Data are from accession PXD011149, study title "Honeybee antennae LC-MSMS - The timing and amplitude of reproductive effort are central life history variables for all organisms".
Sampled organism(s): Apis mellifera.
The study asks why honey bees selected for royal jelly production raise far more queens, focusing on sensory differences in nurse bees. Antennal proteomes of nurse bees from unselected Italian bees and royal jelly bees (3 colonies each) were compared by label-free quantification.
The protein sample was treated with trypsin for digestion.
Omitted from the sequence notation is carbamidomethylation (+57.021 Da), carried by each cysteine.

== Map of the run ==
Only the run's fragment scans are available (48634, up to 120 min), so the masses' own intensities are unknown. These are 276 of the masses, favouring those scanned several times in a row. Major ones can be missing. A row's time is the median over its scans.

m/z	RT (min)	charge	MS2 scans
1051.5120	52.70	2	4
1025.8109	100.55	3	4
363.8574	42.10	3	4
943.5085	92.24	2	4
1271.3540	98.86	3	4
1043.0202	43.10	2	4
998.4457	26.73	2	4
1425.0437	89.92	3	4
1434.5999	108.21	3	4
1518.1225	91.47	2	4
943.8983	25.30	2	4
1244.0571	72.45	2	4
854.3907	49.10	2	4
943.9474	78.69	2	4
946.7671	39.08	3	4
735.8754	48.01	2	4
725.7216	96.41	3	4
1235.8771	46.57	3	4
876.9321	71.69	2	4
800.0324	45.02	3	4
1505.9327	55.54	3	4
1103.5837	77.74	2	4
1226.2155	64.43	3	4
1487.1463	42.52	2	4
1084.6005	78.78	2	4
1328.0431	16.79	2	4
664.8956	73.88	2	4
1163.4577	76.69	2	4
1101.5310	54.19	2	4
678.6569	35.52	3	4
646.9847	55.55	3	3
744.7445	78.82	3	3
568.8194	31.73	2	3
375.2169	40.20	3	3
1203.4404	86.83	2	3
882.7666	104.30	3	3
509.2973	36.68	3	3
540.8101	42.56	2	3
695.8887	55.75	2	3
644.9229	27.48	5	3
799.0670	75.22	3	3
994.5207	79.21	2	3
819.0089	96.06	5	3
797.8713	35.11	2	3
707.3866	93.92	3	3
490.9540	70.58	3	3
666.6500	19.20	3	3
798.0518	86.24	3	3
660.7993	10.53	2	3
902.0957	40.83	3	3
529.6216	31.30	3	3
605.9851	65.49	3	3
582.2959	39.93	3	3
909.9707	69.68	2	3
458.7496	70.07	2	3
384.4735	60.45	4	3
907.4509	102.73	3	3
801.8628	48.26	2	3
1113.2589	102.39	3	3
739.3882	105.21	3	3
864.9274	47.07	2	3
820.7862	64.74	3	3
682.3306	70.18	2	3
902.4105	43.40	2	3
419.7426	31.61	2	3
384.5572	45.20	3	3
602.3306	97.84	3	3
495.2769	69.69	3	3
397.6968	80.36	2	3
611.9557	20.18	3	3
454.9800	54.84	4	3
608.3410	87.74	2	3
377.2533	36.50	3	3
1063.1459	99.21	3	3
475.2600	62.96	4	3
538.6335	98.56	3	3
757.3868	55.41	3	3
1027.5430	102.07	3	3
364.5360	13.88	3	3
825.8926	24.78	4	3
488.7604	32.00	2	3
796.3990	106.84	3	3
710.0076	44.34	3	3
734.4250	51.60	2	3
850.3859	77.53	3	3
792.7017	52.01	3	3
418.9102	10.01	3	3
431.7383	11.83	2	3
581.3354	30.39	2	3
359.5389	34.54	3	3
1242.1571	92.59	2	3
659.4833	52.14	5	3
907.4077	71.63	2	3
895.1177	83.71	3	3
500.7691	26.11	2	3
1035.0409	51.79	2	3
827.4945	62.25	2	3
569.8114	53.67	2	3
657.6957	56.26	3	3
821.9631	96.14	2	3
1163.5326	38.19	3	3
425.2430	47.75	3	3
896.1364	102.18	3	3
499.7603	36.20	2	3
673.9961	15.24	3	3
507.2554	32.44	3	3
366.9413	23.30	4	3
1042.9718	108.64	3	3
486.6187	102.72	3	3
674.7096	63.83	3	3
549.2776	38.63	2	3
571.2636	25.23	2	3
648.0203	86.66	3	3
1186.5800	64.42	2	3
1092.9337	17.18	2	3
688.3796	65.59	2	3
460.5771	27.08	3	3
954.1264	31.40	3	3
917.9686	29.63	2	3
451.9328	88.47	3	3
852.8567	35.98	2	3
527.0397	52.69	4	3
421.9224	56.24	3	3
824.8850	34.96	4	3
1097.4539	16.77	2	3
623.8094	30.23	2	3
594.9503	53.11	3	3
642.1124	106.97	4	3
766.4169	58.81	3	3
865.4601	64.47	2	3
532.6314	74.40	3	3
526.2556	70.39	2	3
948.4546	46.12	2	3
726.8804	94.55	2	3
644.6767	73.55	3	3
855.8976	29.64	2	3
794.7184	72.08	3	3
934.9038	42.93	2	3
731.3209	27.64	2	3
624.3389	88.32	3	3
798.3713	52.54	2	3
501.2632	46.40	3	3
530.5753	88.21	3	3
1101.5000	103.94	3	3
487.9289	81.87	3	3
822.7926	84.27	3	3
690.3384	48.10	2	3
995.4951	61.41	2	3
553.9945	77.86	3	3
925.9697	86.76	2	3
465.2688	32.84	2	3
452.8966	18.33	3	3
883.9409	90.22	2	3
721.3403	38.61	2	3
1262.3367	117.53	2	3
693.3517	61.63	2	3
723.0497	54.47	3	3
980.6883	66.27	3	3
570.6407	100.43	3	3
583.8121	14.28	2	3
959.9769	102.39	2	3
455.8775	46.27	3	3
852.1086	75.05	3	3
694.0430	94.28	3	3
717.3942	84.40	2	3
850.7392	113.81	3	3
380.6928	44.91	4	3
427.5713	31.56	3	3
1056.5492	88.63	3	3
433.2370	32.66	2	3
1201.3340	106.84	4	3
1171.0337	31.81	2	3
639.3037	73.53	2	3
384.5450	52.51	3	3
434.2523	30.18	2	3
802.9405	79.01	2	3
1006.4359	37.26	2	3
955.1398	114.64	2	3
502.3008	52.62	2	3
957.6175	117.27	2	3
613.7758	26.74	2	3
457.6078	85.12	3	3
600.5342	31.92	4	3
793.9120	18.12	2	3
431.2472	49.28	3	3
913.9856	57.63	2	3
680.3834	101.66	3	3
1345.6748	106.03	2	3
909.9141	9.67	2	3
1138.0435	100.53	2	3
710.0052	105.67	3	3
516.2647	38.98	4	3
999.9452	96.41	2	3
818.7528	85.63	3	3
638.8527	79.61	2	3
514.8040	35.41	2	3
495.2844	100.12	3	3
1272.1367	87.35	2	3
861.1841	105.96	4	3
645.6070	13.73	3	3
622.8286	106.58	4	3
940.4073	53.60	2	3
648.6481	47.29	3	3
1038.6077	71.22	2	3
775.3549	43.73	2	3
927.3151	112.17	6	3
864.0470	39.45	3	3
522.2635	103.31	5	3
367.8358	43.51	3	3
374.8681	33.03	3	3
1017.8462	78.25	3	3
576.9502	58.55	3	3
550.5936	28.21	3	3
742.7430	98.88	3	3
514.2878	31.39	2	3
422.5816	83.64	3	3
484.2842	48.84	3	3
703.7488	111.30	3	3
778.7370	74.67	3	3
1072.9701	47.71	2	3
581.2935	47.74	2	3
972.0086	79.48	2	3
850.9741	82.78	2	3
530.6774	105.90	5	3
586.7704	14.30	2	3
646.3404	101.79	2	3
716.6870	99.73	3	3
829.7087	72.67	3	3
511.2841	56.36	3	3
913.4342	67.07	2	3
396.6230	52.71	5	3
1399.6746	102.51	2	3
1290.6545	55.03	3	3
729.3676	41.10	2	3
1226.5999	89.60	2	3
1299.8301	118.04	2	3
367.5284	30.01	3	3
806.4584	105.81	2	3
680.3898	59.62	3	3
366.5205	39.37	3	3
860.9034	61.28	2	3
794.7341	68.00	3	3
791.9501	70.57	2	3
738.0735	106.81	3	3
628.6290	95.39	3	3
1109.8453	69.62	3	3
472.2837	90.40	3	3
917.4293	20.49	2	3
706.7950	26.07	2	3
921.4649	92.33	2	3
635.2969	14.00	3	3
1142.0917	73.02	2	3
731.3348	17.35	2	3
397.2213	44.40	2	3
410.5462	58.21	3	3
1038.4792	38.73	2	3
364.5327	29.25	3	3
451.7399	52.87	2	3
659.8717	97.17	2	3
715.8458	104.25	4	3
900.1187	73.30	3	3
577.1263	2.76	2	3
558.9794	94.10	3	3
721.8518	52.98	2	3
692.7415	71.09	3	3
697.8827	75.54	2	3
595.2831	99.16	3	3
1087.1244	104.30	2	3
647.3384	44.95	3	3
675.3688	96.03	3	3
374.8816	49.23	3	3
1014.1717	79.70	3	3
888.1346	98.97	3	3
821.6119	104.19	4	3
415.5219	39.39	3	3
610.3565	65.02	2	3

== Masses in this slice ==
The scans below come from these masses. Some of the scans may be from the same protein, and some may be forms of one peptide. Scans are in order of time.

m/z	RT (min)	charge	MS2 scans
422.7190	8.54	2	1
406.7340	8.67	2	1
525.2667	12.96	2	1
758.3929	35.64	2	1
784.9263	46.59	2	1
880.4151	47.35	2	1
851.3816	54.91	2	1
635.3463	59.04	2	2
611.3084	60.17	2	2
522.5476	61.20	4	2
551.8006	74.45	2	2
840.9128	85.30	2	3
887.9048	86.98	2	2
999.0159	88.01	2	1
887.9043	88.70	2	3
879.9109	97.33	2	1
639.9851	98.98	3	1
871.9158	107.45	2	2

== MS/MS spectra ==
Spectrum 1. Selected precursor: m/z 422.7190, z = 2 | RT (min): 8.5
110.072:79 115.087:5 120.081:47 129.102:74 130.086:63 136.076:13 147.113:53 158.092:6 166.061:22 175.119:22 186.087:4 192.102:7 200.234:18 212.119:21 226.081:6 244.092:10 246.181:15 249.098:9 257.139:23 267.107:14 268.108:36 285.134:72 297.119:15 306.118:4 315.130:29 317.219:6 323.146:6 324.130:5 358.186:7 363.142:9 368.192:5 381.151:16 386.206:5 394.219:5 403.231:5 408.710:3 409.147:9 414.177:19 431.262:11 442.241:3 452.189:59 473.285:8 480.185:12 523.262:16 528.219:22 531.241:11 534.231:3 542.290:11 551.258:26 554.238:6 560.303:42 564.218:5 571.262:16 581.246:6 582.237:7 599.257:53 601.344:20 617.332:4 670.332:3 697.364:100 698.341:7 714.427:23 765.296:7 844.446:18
Peak identities:
m/z 147.11: y1 +K
m/z 246.18: y2 +V
m/z 317.22: y3 +A
m/z 431.26: y4 +N
m/z 560.30: y5 +E
m/z 697.36: y6 +H
m/z 285.13: b2 +FH
m/z 414.18: b3 +E
m/z 528.22: b4 +N
m/z 599.26: b5 +A
m/z 129.10: y1-18
m/z 130.09: y1-17
m/z 542.29: y5-18
m/z 581.25: b5-18
m/z 582.24: b5-17
m/z 257.14: a2
m/z 571.26: a5
m/z 158.09: NA-28 internal
m/z 186.09: NA internal
m/z 226.08: EN-18 internal
m/z 244.09: EN internal
m/z 249.10: HE-18 internal
m/z 267.11: HE internal
m/z 297.12: ENA-18 internal
m/z 315.13: ENA internal
m/z 363.14: HEN-18 internal
m/z 381.15: HEN internal
m/z 452.19: HENA internal
m/z 110.07: immonium H
m/z 120.08: immonium F
Candidate sequences:
1. FHENAVK (99%)
Protein: Cytochrome P450 9e2 (LOC724211, A0A7M7FYK6)

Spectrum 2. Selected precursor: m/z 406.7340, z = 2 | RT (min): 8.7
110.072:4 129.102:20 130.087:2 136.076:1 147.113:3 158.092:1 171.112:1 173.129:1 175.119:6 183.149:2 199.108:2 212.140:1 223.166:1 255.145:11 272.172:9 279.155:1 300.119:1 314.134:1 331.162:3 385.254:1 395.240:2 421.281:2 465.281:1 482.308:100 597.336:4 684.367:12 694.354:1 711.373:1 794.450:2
Peak identities:
m/z 175.12: y1 +R
m/z 272.17: y2 +P
m/z 385.25: y3 +I
m/z 482.31: y4 +P
m/z 597.34: y5 +D
m/z 684.37: y6 +S
m/z 331.16: b3 +KSD
m/z 158.09: y1-17
m/z 255.15: y2-17
m/z 465.28: y4-17
m/z 199.11: b2-17
m/z 314.13: b3-17
m/z 300.12: SDP internal
Candidate sequences:
1. KSDPIPR (99%)
Protein: Cytochrome P450 9e2 (LOC724211, A0A7M7FYK6)

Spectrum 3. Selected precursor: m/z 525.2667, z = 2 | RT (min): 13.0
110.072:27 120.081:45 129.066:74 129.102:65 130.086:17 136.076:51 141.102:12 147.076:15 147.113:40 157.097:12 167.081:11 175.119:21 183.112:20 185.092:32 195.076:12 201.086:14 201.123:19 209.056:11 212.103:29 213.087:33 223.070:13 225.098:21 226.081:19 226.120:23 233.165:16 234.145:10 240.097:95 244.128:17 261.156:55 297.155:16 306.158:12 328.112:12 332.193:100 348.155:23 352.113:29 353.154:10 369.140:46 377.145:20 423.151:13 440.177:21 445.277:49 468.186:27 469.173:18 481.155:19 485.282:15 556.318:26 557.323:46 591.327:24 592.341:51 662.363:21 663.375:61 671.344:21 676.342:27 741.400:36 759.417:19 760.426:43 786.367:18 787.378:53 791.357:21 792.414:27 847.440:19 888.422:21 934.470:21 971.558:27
Peak identities:
m/z 147.11: y1 +K
m/z 261.16: y2 +N
m/z 332.19: y3 +A
m/z 445.28: y4 +I
m/z 592.34: y5 +F
m/z 129.10: y1-18
m/z 130.09: y1-17
m/z 244.13: y2-17
m/z 240.10: b2-18
m/z 369.14: b3-18
m/z 440.18: b4-18
m/z 348.16: EAF internal
m/z 120.08: immonium F
Candidate sequences:
1. EQEAFIANK (99%)
Protein: Synapse-associated protein 1 isoform X1 (726924, A0A7M7GTR1)

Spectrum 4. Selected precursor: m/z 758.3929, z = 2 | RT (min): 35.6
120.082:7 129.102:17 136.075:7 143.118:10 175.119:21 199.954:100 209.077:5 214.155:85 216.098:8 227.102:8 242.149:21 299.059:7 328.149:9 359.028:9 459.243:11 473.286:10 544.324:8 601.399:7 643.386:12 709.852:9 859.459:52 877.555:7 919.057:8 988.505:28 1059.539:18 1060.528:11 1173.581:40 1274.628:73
Peak identities:
m/z 175.12: y1 +R
m/z 1059.54: y10
m/z 1173.58: y11 +N
m/z 1274.63: y12 +T
m/z 242.15: b2 +LQ
m/z 214.16: a2
m/z 216.10: TN internal
Candidate sequences:
1. LQTNDIVGNGVETR (90%)
Protein: Laccase isoform X1 (LOC725500, A0A7M7MS45)

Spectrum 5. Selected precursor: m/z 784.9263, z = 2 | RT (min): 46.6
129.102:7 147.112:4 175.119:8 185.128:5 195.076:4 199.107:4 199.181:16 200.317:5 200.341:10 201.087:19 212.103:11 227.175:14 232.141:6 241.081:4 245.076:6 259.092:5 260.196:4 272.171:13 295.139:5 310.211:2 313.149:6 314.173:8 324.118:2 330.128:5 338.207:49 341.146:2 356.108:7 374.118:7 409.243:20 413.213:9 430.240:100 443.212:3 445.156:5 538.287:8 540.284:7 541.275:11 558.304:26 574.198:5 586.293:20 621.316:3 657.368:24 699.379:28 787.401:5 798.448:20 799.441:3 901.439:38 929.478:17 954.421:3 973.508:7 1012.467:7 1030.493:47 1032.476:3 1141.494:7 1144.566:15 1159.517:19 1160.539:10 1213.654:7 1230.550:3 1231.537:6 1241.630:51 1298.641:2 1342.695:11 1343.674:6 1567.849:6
Peak identities:
m/z 175.12: y1 +R
m/z 272.17: y2 +P
m/z 586.29: y5 +GQE
m/z 699.38: y6 +L
m/z 798.45: y7 +V
m/z 929.48: y8 +M
m/z 1144.57: y10 +NT
m/z 1241.63: y11 +P
m/z 621.32: y11^2
m/z 227.18: b2 +LI
m/z 310.21: b3-18
m/z 199.18: a2
m/z 295.14: TPN-18 internal
m/z 313.15: TPN internal
Candidate sequences:
1. LITPNTMVLGQEPR (99%)
Protein: 26S proteasome non-ATPase regulatory subunit 14 (410072, A0A7M7LPI8)

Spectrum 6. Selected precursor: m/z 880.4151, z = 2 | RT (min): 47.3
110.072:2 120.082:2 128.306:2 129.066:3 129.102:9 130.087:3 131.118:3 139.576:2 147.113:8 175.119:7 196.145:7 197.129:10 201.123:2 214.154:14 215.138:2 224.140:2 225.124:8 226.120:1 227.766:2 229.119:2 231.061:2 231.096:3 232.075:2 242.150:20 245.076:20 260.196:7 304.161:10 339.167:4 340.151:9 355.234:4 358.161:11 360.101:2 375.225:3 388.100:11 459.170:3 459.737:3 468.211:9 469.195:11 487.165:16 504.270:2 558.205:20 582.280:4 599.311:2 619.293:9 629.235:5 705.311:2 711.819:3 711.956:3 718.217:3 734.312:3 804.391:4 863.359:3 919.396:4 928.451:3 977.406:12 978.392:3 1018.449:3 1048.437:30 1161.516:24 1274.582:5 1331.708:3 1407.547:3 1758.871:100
Peak identities:
m/z 147.11: y1 +K
m/z 260.20: y2 +L
m/z 375.23: y3 +D
m/z 504.27: y4 +E
m/z 619.29: y5 +D
m/z 734.31: y6 +D
m/z 863.36: y7 +E
m/z 977.41: y8 +N
m/z 1048.44: y9 +A
m/z 1161.52: y10 +L
m/z 242.15: b2 +QI
m/z 599.31: b5 +DEL
m/z 129.10: y1-18
m/z 130.09: y1-17
m/z 224.14: b2-18
m/z 225.12: b2-17
m/z 339.17: b3-18
m/z 340.15: b3-17
m/z 468.21: b4-18
m/z 469.20: b4-17
m/z 582.28: b5-17
m/z 214.15: a2
m/z 358.16: IDE internal
m/z 360.10: EDD internal
Candidate sequences:
1. QIDELLANEDDEDLK (99%)
Protein: Synapse-associated protein 1 isoform X1 (726924, A0A7M7GTR1)

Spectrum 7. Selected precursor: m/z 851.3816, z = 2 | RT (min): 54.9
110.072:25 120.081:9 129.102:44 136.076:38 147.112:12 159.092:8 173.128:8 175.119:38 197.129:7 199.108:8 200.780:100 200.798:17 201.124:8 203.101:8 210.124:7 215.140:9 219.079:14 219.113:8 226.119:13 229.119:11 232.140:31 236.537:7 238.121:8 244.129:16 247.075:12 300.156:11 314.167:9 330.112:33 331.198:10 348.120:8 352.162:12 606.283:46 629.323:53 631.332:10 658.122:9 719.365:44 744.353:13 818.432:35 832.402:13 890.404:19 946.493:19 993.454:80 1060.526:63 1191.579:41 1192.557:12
Peak identities:
m/z 175.12: y1 +R
m/z 606.28: y5
m/z 719.37: y6 +I
m/z 818.43: y7 +V
m/z 946.49: y8 +Q
m/z 1060.53: y9 +N
m/z 1191.58: y10 +M
m/z 247.08: b2 +DM
m/z 348.12: b3 +T
m/z 330.11: b3-18
m/z 219.08: a2
m/z 136.08: immonium Y
Candidate sequences:
1. DMTYMNQVISESQR (99%)
Protein: Cytochrome P450 9e2 (LOC724211, A0A7M7FYK6)

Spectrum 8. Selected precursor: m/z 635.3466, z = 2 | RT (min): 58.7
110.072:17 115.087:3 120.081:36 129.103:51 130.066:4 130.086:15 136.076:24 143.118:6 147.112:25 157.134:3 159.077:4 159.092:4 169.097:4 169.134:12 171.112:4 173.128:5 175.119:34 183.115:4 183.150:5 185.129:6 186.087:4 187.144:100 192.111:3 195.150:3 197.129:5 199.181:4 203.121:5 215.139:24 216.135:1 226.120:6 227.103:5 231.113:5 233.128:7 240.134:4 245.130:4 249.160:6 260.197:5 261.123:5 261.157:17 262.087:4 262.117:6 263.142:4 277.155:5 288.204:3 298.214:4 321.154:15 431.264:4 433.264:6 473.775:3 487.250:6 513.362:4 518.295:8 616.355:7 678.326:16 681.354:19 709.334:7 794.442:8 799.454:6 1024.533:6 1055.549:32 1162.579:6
Peak identities:
m/z 147.11: y1 +K
m/z 261.16: y2 +N
m/z 431.26: y4 +AV
m/z 518.30: y5 +S
m/z 681.35: y6 +Y
m/z 794.44: y7 +L
m/z 1055.55: y10 +GGF
m/z 215.14: b2 +TL
m/z 129.10: y1-18
m/z 130.09: y1-17
m/z 197.13: b2-18
m/z 187.14: a2
m/z 143.12: LG-28 internal
m/z 159.08: SA internal
m/z 171.11: LG internal
m/z 249.16: LY-28 internal
m/z 262.12: GGF internal
m/z 277.16: LY internal
m/z 120.08: immonium F
m/z 136.08: immonium Y
Candidate sequences:
1. TLGGFLYSAVNK (99%)
Protein: Synapse-associated protein 1 isoform X1 (726924, A0A7M7GTR1)

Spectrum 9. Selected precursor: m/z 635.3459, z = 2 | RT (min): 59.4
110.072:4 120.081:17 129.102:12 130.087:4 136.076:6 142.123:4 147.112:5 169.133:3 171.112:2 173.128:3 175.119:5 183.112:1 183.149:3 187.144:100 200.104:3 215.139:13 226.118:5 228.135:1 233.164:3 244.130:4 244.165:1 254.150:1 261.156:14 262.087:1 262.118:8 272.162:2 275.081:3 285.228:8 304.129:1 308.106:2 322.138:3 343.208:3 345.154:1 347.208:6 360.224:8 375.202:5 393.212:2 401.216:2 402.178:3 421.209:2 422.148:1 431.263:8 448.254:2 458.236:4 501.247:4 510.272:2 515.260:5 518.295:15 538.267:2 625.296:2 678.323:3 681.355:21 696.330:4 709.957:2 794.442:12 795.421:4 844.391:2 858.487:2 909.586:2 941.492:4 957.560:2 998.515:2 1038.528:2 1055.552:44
The same precursor as scan 8. The peaks in common include scan 8's b2, y1, y2, y4, y5, y6, y7 and y10.
Peak identities:
m/z 147.11: y1 +K
m/z 261.16: y2 +N
m/z 360.22: y3 +V
m/z 431.26: y4 +A
m/z 518.30: y5 +S
m/z 681.36: y6 +Y
m/z 794.44: y7 +L
m/z 941.49: y8 +F
m/z 998.52: y9 +G
m/z 1055.55: y10 +G
m/z 215.14: b2 +TL
m/z 272.16: b3 +G
m/z 129.10: y1-18
m/z 130.09: y1-17
m/z 244.13: y2-17
m/z 1038.53: y10-17
m/z 254.15: b3-18
m/z 458.24: b5-18
m/z 187.14: a2
m/z 244.17: a3
m/z 171.11: LG internal
m/z 228.14: LGG internal
m/z 262.12: GGF internal
m/z 304.13: YSA-18 internal
m/z 322.14: YSA internal
m/z 375.20: LGGF internal
m/z 421.21: YSAV internal
m/z 120.08: immonium F
m/z 136.08: immonium Y
Candidate sequences:
1. TLGGFLYSAVNK (99%)
Protein: Synapse-associated protein 1 isoform X1 (726924, A0A7M7GTR1)

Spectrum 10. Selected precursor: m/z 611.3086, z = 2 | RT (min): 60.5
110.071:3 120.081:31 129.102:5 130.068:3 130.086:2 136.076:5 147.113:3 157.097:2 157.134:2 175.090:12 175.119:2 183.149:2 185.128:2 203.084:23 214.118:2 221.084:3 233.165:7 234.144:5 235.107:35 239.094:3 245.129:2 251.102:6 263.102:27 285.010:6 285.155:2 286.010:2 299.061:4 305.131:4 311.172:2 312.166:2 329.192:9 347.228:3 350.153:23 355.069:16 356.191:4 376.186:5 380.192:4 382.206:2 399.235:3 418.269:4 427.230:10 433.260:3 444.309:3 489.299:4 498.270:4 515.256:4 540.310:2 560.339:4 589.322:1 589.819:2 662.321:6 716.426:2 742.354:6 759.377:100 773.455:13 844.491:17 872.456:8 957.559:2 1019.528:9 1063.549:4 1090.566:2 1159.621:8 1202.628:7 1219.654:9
Peak identities:
m/z 175.12: y1 +R
m/z 329.19: y3 +GP
m/z 515.26: y5 +GE
m/z 662.32: y6 +F
m/z 759.38: y7 +P
m/z 380.19: y7^2
m/z 872.46: y8 +I
m/z 1019.53: y9 +F
m/z 1090.57: y10 +A
m/z 203.08: b2 +MA
m/z 350.15: b3 +F
m/z 312.17: y3-17
m/z 742.35: y7-17
m/z 175.09: a2
m/z 245.13: PF internal
m/z 120.08: immonium F
Candidate sequences:
1. MAFIPFGEGPR (99%)
Protein: Cytochrome P450 9e2 (LOC724211, A0A7M7FYK6)

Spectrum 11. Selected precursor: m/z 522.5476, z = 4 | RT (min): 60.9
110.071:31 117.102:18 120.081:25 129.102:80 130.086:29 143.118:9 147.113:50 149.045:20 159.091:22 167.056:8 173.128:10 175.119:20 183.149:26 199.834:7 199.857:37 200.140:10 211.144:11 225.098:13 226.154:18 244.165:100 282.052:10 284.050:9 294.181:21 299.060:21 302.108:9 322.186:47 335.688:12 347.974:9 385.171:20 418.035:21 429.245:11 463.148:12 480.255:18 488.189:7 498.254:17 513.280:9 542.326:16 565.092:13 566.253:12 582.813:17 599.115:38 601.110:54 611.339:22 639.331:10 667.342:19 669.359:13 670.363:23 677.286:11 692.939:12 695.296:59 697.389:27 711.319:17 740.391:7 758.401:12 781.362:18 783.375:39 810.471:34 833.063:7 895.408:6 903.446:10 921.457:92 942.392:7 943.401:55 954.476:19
Peak identities:
m/z 147.11: y1 +K
m/z 244.17: y2 +P
m/z 954.48: y8
m/z 582.81: y10^2 +PI
m/z 200.14: b2 +AK
m/z 697.39: b7
m/z 810.47: b8 +L
m/z 129.10: y1-18
m/z 130.09: y1-17
m/z 226.15: y2-18
m/z 385.17: PGTE internal
m/z 498.25: PGTEL internal
m/z 611.34: PGTELL internal
m/z 110.07: immonium H
Candidate sequences:
1. AKPGTELLIPICGLHKDPK (90%)
Protein: Cytochrome P450 9e2 (LOC724211, A0A7M7FYK6)
Likely interfering peptide: KAGTAIESIEEDFR [z=3] - y1 175.12, y2 322.19, b5 429.25, b6 542.33, y4 566.25, y5 695.30, b8 758.40

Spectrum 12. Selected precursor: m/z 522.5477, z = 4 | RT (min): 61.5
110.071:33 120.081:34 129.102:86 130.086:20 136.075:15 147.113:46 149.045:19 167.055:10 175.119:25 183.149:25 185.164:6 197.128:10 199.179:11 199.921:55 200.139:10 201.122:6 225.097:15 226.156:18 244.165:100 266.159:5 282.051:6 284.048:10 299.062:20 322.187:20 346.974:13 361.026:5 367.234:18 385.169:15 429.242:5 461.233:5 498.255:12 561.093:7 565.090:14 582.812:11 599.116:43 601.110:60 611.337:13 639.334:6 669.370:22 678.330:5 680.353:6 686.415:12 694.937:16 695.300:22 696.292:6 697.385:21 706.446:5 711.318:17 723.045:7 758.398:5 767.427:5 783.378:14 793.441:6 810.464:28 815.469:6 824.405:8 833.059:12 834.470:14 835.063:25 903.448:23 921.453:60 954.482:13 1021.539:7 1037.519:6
Same precursor as scan 11. Shared peaks include that scan's b2, b7, b8, y1, y2, y8 and y10^2.
Peak identities:
m/z 147.11: y1 +K
m/z 244.17: y2 +P
m/z 954.48: y8
m/z 582.81: y10^2 +PI
m/z 200.14: b2 +AK
m/z 697.39: b7
m/z 810.46: b8 +L
m/z 129.10: y1-18
m/z 130.09: y1-17
m/z 226.16: y2-18
m/z 680.35: b7-17
m/z 793.44: b8-17
m/z 385.17: PGTE internal
m/z 498.26: PGTEL internal
m/z 611.34: PGTELL internal
m/z 110.07: immonium H
Candidate sequences:
1. AKPGTELLIPICGLHKDPK (90%)
Protein: Cytochrome P450 9e2 (LOC724211, A0A7M7FYK6)

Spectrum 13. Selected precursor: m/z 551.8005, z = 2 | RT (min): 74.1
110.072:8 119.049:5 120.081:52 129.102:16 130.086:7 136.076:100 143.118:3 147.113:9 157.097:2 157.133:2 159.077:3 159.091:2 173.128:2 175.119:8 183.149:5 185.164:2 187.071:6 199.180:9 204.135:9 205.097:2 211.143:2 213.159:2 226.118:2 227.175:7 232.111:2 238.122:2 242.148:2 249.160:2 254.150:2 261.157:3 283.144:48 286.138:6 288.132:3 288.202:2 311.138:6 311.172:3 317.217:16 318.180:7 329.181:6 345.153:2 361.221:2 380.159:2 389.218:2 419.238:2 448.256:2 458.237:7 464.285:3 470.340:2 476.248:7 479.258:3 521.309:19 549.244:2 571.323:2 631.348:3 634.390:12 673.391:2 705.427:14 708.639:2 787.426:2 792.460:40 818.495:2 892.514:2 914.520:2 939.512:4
Peak identities:
m/z 147.11: y1 +K
m/z 204.14: y2 +G
m/z 317.22: y3 +L
m/z 464.29: y4 +F
m/z 521.31: y5 +G
m/z 261.16: y5^2
m/z 634.39: y6 +L
m/z 705.43: y7 +A
m/z 792.46: y8 +S
m/z 311.14: b2 +YF
m/z 129.10: y1-18
m/z 130.09: y1-17
m/z 380.16: b3-18
m/z 283.14: a2
m/z 159.08: SA internal
m/z 205.10: GF internal
m/z 242.15: ALG internal
m/z 318.18: LGF internal
m/z 329.18: SALG internal
m/z 389.22: ALGF internal
m/z 120.08: immonium F
m/z 136.08: immonium Y
Candidate sequences:
1. YFSALGFLGK (99%)
Protein: Cytochrome P450 9e2 (LOC724211, A0A7M7FYK6)

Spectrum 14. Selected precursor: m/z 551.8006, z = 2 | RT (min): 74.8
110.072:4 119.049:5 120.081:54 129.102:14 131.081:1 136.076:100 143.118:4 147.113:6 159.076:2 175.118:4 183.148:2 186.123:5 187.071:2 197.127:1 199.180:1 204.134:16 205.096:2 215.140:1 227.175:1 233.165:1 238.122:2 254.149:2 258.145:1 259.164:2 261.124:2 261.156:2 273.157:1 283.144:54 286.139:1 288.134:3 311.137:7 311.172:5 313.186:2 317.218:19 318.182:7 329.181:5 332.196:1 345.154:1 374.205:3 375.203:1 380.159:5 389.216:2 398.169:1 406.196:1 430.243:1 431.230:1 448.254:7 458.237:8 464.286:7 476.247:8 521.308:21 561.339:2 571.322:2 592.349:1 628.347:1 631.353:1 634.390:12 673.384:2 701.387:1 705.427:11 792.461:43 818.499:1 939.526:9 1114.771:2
The same precursor as scan 13. Shared peaks include that scan's y2, y3, y4, y5, y5^2, y6, y7 and y8.
Peak identities:
m/z 147.11: y1 +K
m/z 204.13: y2 +G
m/z 317.22: y3 +L
m/z 464.29: y4 +F
m/z 521.31: y5 +G
m/z 261.16: y5^2
m/z 634.39: y6 +L
m/z 705.43: y7 +A
m/z 792.46: y8 +S
m/z 939.53: y9 +F
m/z 311.14: b2 +YF
m/z 398.17: b3 +S
m/z 129.10: y1-18
m/z 186.12: y2-18
m/z 380.16: b3-18
m/z 283.14: a2
m/z 131.08: SA-28 internal
m/z 159.08: SA internal
m/z 205.10: GF internal
m/z 318.18: LGF internal
m/z 329.18: SALG internal
m/z 375.20: GFLG internal
m/z 389.22: ALGF internal
m/z 120.08: immonium F
m/z 136.08: immonium Y
Candidate sequences:
1. YFSALGFLGK (99%)
Protein: Cytochrome P450 9e2 (LOC724211, A0A7M7FYK6)

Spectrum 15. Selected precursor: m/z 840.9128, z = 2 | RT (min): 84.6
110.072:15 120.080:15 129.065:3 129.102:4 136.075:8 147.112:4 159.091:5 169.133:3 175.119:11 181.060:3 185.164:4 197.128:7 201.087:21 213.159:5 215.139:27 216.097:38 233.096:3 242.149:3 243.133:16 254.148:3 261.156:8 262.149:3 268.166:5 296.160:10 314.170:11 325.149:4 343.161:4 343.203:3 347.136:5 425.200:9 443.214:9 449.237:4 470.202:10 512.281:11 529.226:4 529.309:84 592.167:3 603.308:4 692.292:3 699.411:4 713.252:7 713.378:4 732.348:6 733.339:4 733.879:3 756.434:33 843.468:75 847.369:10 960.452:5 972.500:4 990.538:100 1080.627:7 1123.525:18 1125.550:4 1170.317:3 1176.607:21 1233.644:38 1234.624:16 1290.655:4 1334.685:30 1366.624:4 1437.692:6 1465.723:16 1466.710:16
Peak identities:
m/z 175.12: y1 +R
m/z 262.15: y2 +S
m/z 529.31: y5 +PGL
m/z 699.41: y7 +GI
m/z 756.43: y8 +G
m/z 843.47: y9 +S
m/z 990.54: y10 +F
m/z 1176.61: y11 +W
m/z 1233.64: y12 +G
m/z 1334.69: y13 +T
m/z 1465.72: y14 +M
m/z 216.10: b2 +SQ
m/z 347.14: b3 +M
m/z 512.28: y5-17
m/z 233.10: MT internal
m/z 268.17: GIP internal
m/z 120.08: immonium F
m/z 159.09: immonium W
Candidate sequences:
1. SQMTGWFSGGIPGLSR (99%)
Protein: Synapse-associated protein 1 isoform X1 (726924, A0A7M7GTR1)

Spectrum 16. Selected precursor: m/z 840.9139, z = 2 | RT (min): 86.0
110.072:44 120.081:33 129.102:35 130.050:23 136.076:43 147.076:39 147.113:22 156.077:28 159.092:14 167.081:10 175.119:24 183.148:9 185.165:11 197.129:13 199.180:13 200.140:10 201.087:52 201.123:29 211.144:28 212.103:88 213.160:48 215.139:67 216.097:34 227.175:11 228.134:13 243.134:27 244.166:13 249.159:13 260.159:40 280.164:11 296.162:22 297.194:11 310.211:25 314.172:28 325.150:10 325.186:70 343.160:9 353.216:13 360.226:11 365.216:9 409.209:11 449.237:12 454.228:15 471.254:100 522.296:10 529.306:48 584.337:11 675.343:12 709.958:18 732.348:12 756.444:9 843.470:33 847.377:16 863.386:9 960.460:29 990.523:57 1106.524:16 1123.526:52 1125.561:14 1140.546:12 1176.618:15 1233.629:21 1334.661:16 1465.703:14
The same precursor as scan 15. Shared peaks include that scan's y5, y8, y9, y10, y11, y12, y13 and y14.
Peak identities:
m/z 175.12: y1 +R
m/z 529.31: y5
m/z 756.44: y8 +GGI
m/z 843.47: y9 +S
m/z 990.52: y10 +F
m/z 1176.62: y11 +W
m/z 1233.63: y12 +G
m/z 1334.66: y13 +T
m/z 1465.70: y14 +M
m/z 216.10: b2 +SQ
m/z 120.08: immonium F
m/z 159.09: immonium W
Candidate sequences:
1. SQMTGWFSGGIPGLSR (99%)
Protein: Synapse-associated protein 1 isoform X1 (726924, A0A7M7GTR1)

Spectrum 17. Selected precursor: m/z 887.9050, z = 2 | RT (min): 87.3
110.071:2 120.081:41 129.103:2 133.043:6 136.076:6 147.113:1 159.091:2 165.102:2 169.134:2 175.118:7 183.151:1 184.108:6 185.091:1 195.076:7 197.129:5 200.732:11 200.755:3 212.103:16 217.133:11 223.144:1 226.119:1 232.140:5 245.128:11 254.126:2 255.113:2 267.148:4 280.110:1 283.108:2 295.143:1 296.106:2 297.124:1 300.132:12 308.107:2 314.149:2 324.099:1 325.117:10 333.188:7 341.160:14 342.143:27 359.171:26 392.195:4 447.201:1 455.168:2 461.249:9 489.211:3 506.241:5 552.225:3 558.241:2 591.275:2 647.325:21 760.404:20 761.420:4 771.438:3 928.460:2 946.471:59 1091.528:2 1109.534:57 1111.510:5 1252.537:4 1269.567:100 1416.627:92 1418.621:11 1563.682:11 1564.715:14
Peak identities:
m/z 175.12: y1 +R
m/z 232.14: y2 +G
m/z 333.19: y3 +T
m/z 461.25: y4 +Q
m/z 647.33: y5 +W
m/z 760.40: y6 +L
m/z 946.47: y8 +GE
m/z 1109.53: y9 +Y
m/z 1269.57: y10 +C
m/z 1416.63: y11 +F
m/z 212.10: b2 +NP
m/z 359.17: b3 +F
m/z 506.24: b4 +F
m/z 928.46: y8-18
m/z 1091.53: y9-18
m/z 1252.54: y10-17
m/z 195.08: b2-17
m/z 341.16: b3-18
m/z 342.14: b3-17
m/z 489.21: b4-17
m/z 184.11: a2
m/z 217.13: PF-28 internal
m/z 245.13: PF internal
m/z 267.15: FF-28 internal
m/z 280.11: FC-28 internal
m/z 295.14: FF internal
m/z 296.11: CY-28 internal
m/z 308.11: FC internal
m/z 324.10: CY internal
m/z 392.20: PFF internal
m/z 552.23: PFFC internal
m/z 120.08: immonium F
m/z 133.04: immonium C(cam)
m/z 136.08: immonium Y
m/z 159.09: immonium W
Candidate sequences:
1. NPFFCYGELWQTGR (99%)
Protein: Cytochrome P450 9e2 (LOC724211, A0A7M7FYK6)

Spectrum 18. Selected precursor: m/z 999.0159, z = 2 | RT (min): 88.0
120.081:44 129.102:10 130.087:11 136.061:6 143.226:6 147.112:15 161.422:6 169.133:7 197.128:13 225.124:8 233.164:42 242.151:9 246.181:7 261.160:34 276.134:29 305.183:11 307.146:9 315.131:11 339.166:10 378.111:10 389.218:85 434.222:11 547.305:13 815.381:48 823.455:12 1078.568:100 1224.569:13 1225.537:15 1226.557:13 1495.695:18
Peak identities:
m/z 147.11: y1 +K
m/z 305.18: y3 +AS
m/z 434.22: y4 +E
m/z 547.31: y5 +L
m/z 823.46: y7 +YL
m/z 1078.57: y10 +PAS
m/z 261.16: b2 +IF
m/z 389.22: b3 +Q
m/z 129.10: y1-18
m/z 130.09: y1-17
m/z 233.16: a2
m/z 242.15: QI internal
m/z 276.13: FQ internal
m/z 120.08: immonium F
Candidate sequences:
1. IFQINSTDPASYLLEASK (90%)
Protein: Vacuolar protein sorting-associated protein 16 homolog (409117, A0A7M7R538)

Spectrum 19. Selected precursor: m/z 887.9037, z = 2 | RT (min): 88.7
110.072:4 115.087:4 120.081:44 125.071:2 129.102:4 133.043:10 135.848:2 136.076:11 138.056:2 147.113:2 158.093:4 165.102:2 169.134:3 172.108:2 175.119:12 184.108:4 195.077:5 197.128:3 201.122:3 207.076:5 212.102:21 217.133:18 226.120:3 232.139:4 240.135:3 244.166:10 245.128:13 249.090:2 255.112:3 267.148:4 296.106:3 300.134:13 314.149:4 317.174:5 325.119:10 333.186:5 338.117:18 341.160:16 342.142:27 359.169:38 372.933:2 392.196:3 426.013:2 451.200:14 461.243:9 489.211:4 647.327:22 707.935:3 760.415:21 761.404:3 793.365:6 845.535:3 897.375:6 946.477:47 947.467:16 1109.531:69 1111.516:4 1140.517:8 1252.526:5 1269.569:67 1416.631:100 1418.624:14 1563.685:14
Same precursor as scan 17. The peaks in common include that scan's y3, y4, y5, y6, y8, y9, y10 and y11.
Peak identities:
m/z 175.12: y1 +R
m/z 232.14: y2 +G
m/z 333.19: y3 +T
m/z 461.24: y4 +Q
m/z 647.33: y5 +W
m/z 760.42: y6 +L
m/z 946.48: y8 +GE
m/z 1109.53: y9 +Y
m/z 1269.57: y10 +C
m/z 1416.63: y11 +F
m/z 1563.69: y12 +F
m/z 212.10: b2 +NP
m/z 359.17: b3 +F
m/z 158.09: y1-17
m/z 1252.53: y10-17
m/z 195.08: b2-17
m/z 341.16: b3-18
m/z 342.14: b3-17
m/z 489.21: b4-17
m/z 184.11: a2
m/z 217.13: PF-28 internal
m/z 245.13: PF internal
m/z 392.20: PFF internal
m/z 120.08: immonium F
m/z 133.04: immonium C(cam)
m/z 136.08: immonium Y
Candidate sequences:
1. NPFFCYGELWQTGR (99%)
Protein: Cytochrome P450 9e2 (LOC724211, A0A7M7FYK6)

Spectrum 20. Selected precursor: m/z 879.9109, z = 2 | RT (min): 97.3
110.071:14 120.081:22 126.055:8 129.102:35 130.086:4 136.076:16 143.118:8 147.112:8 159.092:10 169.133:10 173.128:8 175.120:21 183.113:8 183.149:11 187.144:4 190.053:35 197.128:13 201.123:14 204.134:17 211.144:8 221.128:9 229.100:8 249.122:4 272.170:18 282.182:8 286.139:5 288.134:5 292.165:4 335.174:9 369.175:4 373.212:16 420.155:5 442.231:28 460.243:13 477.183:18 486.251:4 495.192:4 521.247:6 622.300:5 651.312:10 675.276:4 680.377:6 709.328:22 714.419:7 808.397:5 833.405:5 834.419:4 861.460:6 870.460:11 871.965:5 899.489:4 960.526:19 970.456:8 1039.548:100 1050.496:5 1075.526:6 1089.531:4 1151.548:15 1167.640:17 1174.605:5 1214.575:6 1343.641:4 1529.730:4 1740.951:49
Peak identities:
m/z 147.11: y1 +K
m/z 204.13: y2 +G
m/z 335.17: y3 +M
m/z 521.25: y4 +W
m/z 622.30: y5 +T
m/z 808.40: y7 +VS
m/z 1151.55: y10 +TNQ
m/z 190.05: b1 +(ac)-M(ox)
m/z 495.19: b4 +FTG
m/z 709.33: b6 +LT
m/z 1050.50: b9 +NQV
m/z 129.10: y1-18
m/z 130.09: y1-17
m/z 420.16: b3-18
m/z 477.18: b4-18
m/z 120.08: immonium F
m/z 159.09: immonium W
Candidate sequences:
1. (ac)-M(ox)FTGLTNQVSTWMGK (99%)
Protein: Synapse-associated protein 1 isoform X1 (726924, A0A7M7GTR1)

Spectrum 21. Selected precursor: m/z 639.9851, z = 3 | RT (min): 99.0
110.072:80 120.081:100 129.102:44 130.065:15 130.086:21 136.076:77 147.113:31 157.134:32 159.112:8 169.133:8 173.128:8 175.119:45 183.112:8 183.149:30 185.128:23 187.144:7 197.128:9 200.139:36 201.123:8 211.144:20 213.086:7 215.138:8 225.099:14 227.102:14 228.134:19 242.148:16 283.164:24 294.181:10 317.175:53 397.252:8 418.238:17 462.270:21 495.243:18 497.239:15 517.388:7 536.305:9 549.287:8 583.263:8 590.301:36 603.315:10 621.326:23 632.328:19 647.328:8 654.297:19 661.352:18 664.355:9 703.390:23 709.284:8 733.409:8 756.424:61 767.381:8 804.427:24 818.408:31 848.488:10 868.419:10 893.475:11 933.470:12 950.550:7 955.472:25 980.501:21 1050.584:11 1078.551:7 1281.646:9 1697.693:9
Peak identities: no ion series assigned
Candidate sequences: unknown

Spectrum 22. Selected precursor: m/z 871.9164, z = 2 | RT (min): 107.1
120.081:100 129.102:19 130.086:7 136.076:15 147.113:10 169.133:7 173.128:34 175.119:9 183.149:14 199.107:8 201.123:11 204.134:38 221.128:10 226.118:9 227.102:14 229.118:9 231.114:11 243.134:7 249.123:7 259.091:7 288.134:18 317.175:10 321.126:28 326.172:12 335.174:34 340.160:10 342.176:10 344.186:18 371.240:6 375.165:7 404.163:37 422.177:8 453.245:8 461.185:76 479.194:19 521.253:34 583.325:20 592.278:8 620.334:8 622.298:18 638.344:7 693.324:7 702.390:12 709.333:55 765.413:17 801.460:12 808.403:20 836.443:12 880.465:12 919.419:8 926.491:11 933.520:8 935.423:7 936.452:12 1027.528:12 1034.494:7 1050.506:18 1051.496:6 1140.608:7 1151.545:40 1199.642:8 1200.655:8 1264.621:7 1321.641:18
Compared with scan 20, the neutral mass is about 15.99 Da lighter. Recurring here: that scan's y1, y2, y3, y4, y5, y7 and y10. Moved by the same mass: scan 20's b4 to 479.19, b6 to 693.32, b9 to 1034.49.
Peak identities:
m/z 147.11: y1 +K
m/z 204.13: y2 +G
m/z 335.17: y3 +M
m/z 521.25: y4 +W
m/z 622.30: y5 +T
m/z 709.33: y6 +S
m/z 808.40: y7 +V
m/z 936.45: y8 +Q
m/z 1050.51: y9 +N
m/z 1151.55: y10 +T
m/z 1264.62: y11 +L
m/z 1321.64: y12 +G
m/z 321.13: b2 +(ac)-MF
m/z 422.18: b3 +T
m/z 479.19: b4 +G
m/z 592.28: b5 +L
m/z 693.32: b6 +T
m/z 935.42: b8 +NQ
m/z 1034.49: b9 +V
m/z 129.10: y1-18
m/z 130.09: y1-17
m/z 919.42: y8-17
m/z 404.16: b3-18
m/z 461.19: b4-18
m/z 221.13: FT-28 internal
m/z 231.11: FT-18 internal
m/z 249.12: FT internal
m/z 288.13: TW internal
m/z 342.18: NQV internal
m/z 375.17: STW internal
m/z 120.08: immonium F
Candidate sequences:
1. (ac)-MFTGLTNQVSTWMGK (99%)
Protein: Synapse-associated protein 1 isoform X1 (726924, A0A7M7GTR1)

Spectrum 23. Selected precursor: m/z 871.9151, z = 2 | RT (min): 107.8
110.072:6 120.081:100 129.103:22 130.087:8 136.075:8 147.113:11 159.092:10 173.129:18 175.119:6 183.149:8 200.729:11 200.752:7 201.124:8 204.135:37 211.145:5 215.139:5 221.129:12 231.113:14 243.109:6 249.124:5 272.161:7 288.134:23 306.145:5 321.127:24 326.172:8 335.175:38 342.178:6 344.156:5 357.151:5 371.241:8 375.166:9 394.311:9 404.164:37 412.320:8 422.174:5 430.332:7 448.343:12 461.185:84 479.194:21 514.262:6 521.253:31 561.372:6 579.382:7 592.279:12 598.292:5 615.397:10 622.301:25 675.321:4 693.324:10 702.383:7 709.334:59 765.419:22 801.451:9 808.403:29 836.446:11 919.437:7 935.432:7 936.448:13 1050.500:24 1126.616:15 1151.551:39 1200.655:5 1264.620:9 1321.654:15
The same precursor as scan 22. Shared peaks include scan 22's y5, y6, y7, y8, y9, y10, y11 and y12.
Peak identities:
m/z 147.11: y1 +K
m/z 204.14: y2 +G
m/z 335.18: y3 +M
m/z 521.25: y4 +W
m/z 622.30: y5 +T
m/z 709.33: y6 +S
m/z 808.40: y7 +V
m/z 936.45: y8 +Q
m/z 1050.50: y9 +N
m/z 1151.55: y10 +T
m/z 1264.62: y11 +L
m/z 1321.65: y12 +G
m/z 321.13: b2 +(ac)-MF
m/z 422.17: b3 +T
m/z 479.19: b4 +G
m/z 592.28: b5 +L
m/z 693.32: b6 +T
m/z 935.43: b8 +NQ
m/z 129.10: y1-18
m/z 130.09: y1-17
m/z 919.44: y8-17
m/z 404.16: b3-18
m/z 461.19: b4-18
m/z 675.32: b6-18
m/z 215.14: LT internal
m/z 221.13: FT-28 internal
m/z 231.11: FT-18 internal
m/z 243.11: NQ internal
m/z 249.12: FT internal
m/z 272.16: TGL internal
m/z 288.13: TW internal
m/z 306.15: FTG internal
m/z 342.18: NQV internal
m/z 344.16: TNQ internal
m/z 375.17: STW internal
m/z 120.08: immonium F
m/z 159.09: immonium W
Candidate sequences:
1. (ac)-MFTGLTNQVSTWMGK (99%)
Protein: Synapse-associated protein 1 isoform X1 (726924, A0A7M7GTR1)

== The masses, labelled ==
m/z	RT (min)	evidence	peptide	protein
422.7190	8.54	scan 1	FHENAVK	Cytochrome P450 9e2 (A0A7M7FYK6)
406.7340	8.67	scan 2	KSDPIPR	Cytochrome P450 9e2 (A0A7M7FYK6)
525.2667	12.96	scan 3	EQEAFIANK	Synapse-associated protein 1 isoform X1 (A0A7M7GTR1)
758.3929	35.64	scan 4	LQTNDIVGNGVETR	Laccase isoform X1 (A0A7M7MS45)
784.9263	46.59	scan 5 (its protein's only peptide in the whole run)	LITPNTMVLGQEPR	26S proteasome non-ATPase regulatory subunit 14 (A0A7M7LPI8) (rests on one peptide)
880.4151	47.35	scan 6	QIDELLANEDDEDLK	Synapse-associated protein 1 isoform X1 (A0A7M7GTR1)
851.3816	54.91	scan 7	DMTYMNQVISESQR	Cytochrome P450 9e2 (A0A7M7FYK6)
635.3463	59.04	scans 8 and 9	TLGGFLYSAVNK	Synapse-associated protein 1 isoform X1 (A0A7M7GTR1)
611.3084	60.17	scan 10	MAFIPFGEGPR	Cytochrome P450 9e2 (A0A7M7FYK6)
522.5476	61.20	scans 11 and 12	AKPGTELLIPICGLHKDPK	Cytochrome P450 9e2 (A0A7M7FYK6)
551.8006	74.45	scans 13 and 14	YFSALGFLGK	Cytochrome P450 9e2 (A0A7M7FYK6)
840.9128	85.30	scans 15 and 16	SQMTGWFSGGIPGLSR	Synapse-associated protein 1 isoform X1 (A0A7M7GTR1)
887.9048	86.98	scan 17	NPFFCYGELWQTGR	Cytochrome P450 9e2 (A0A7M7FYK6)
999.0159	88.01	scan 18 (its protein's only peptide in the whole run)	IFQINSTDPASYLLEASK	Vacuolar protein sorting-associated protein 16 homolog (A0A7M7R538) (rests on one peptide)
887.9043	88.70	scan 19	NPFFCYGELWQTGR	Cytochrome P450 9e2 (A0A7M7FYK6)
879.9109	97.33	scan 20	(ac)-M(ox)FTGLTNQVSTWMGK	Synapse-associated protein 1 isoform X1 (A0A7M7GTR1)
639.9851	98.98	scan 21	unlabelled	-
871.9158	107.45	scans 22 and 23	(ac)-MFTGLTNQVSTWMGK	Synapse-associated protein 1 isoform X1 (A0A7M7GTR1)

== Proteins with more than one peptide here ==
- Scans 1, 2, 7, 10, 11, 12, 13, 14, 17 and 19: 7 peptides of Cytochrome P450 9e2 (LOC724211, A0A7M7FYK6). These scans cover residues 100-106, 118-131, 260-266, 346-369, 387-405 and 429-439 of its 496 residues.
- Scans 3, 6, 8, 9, 15, 16, 20, 22 and 23: 5 peptides of Synapse-associated protein 1 isoform X1 (726924, A0A7M7GTR1). These scans cover residues 1-15, 60-75, 158-169, 197-205 and 429-443 of its 443 residues.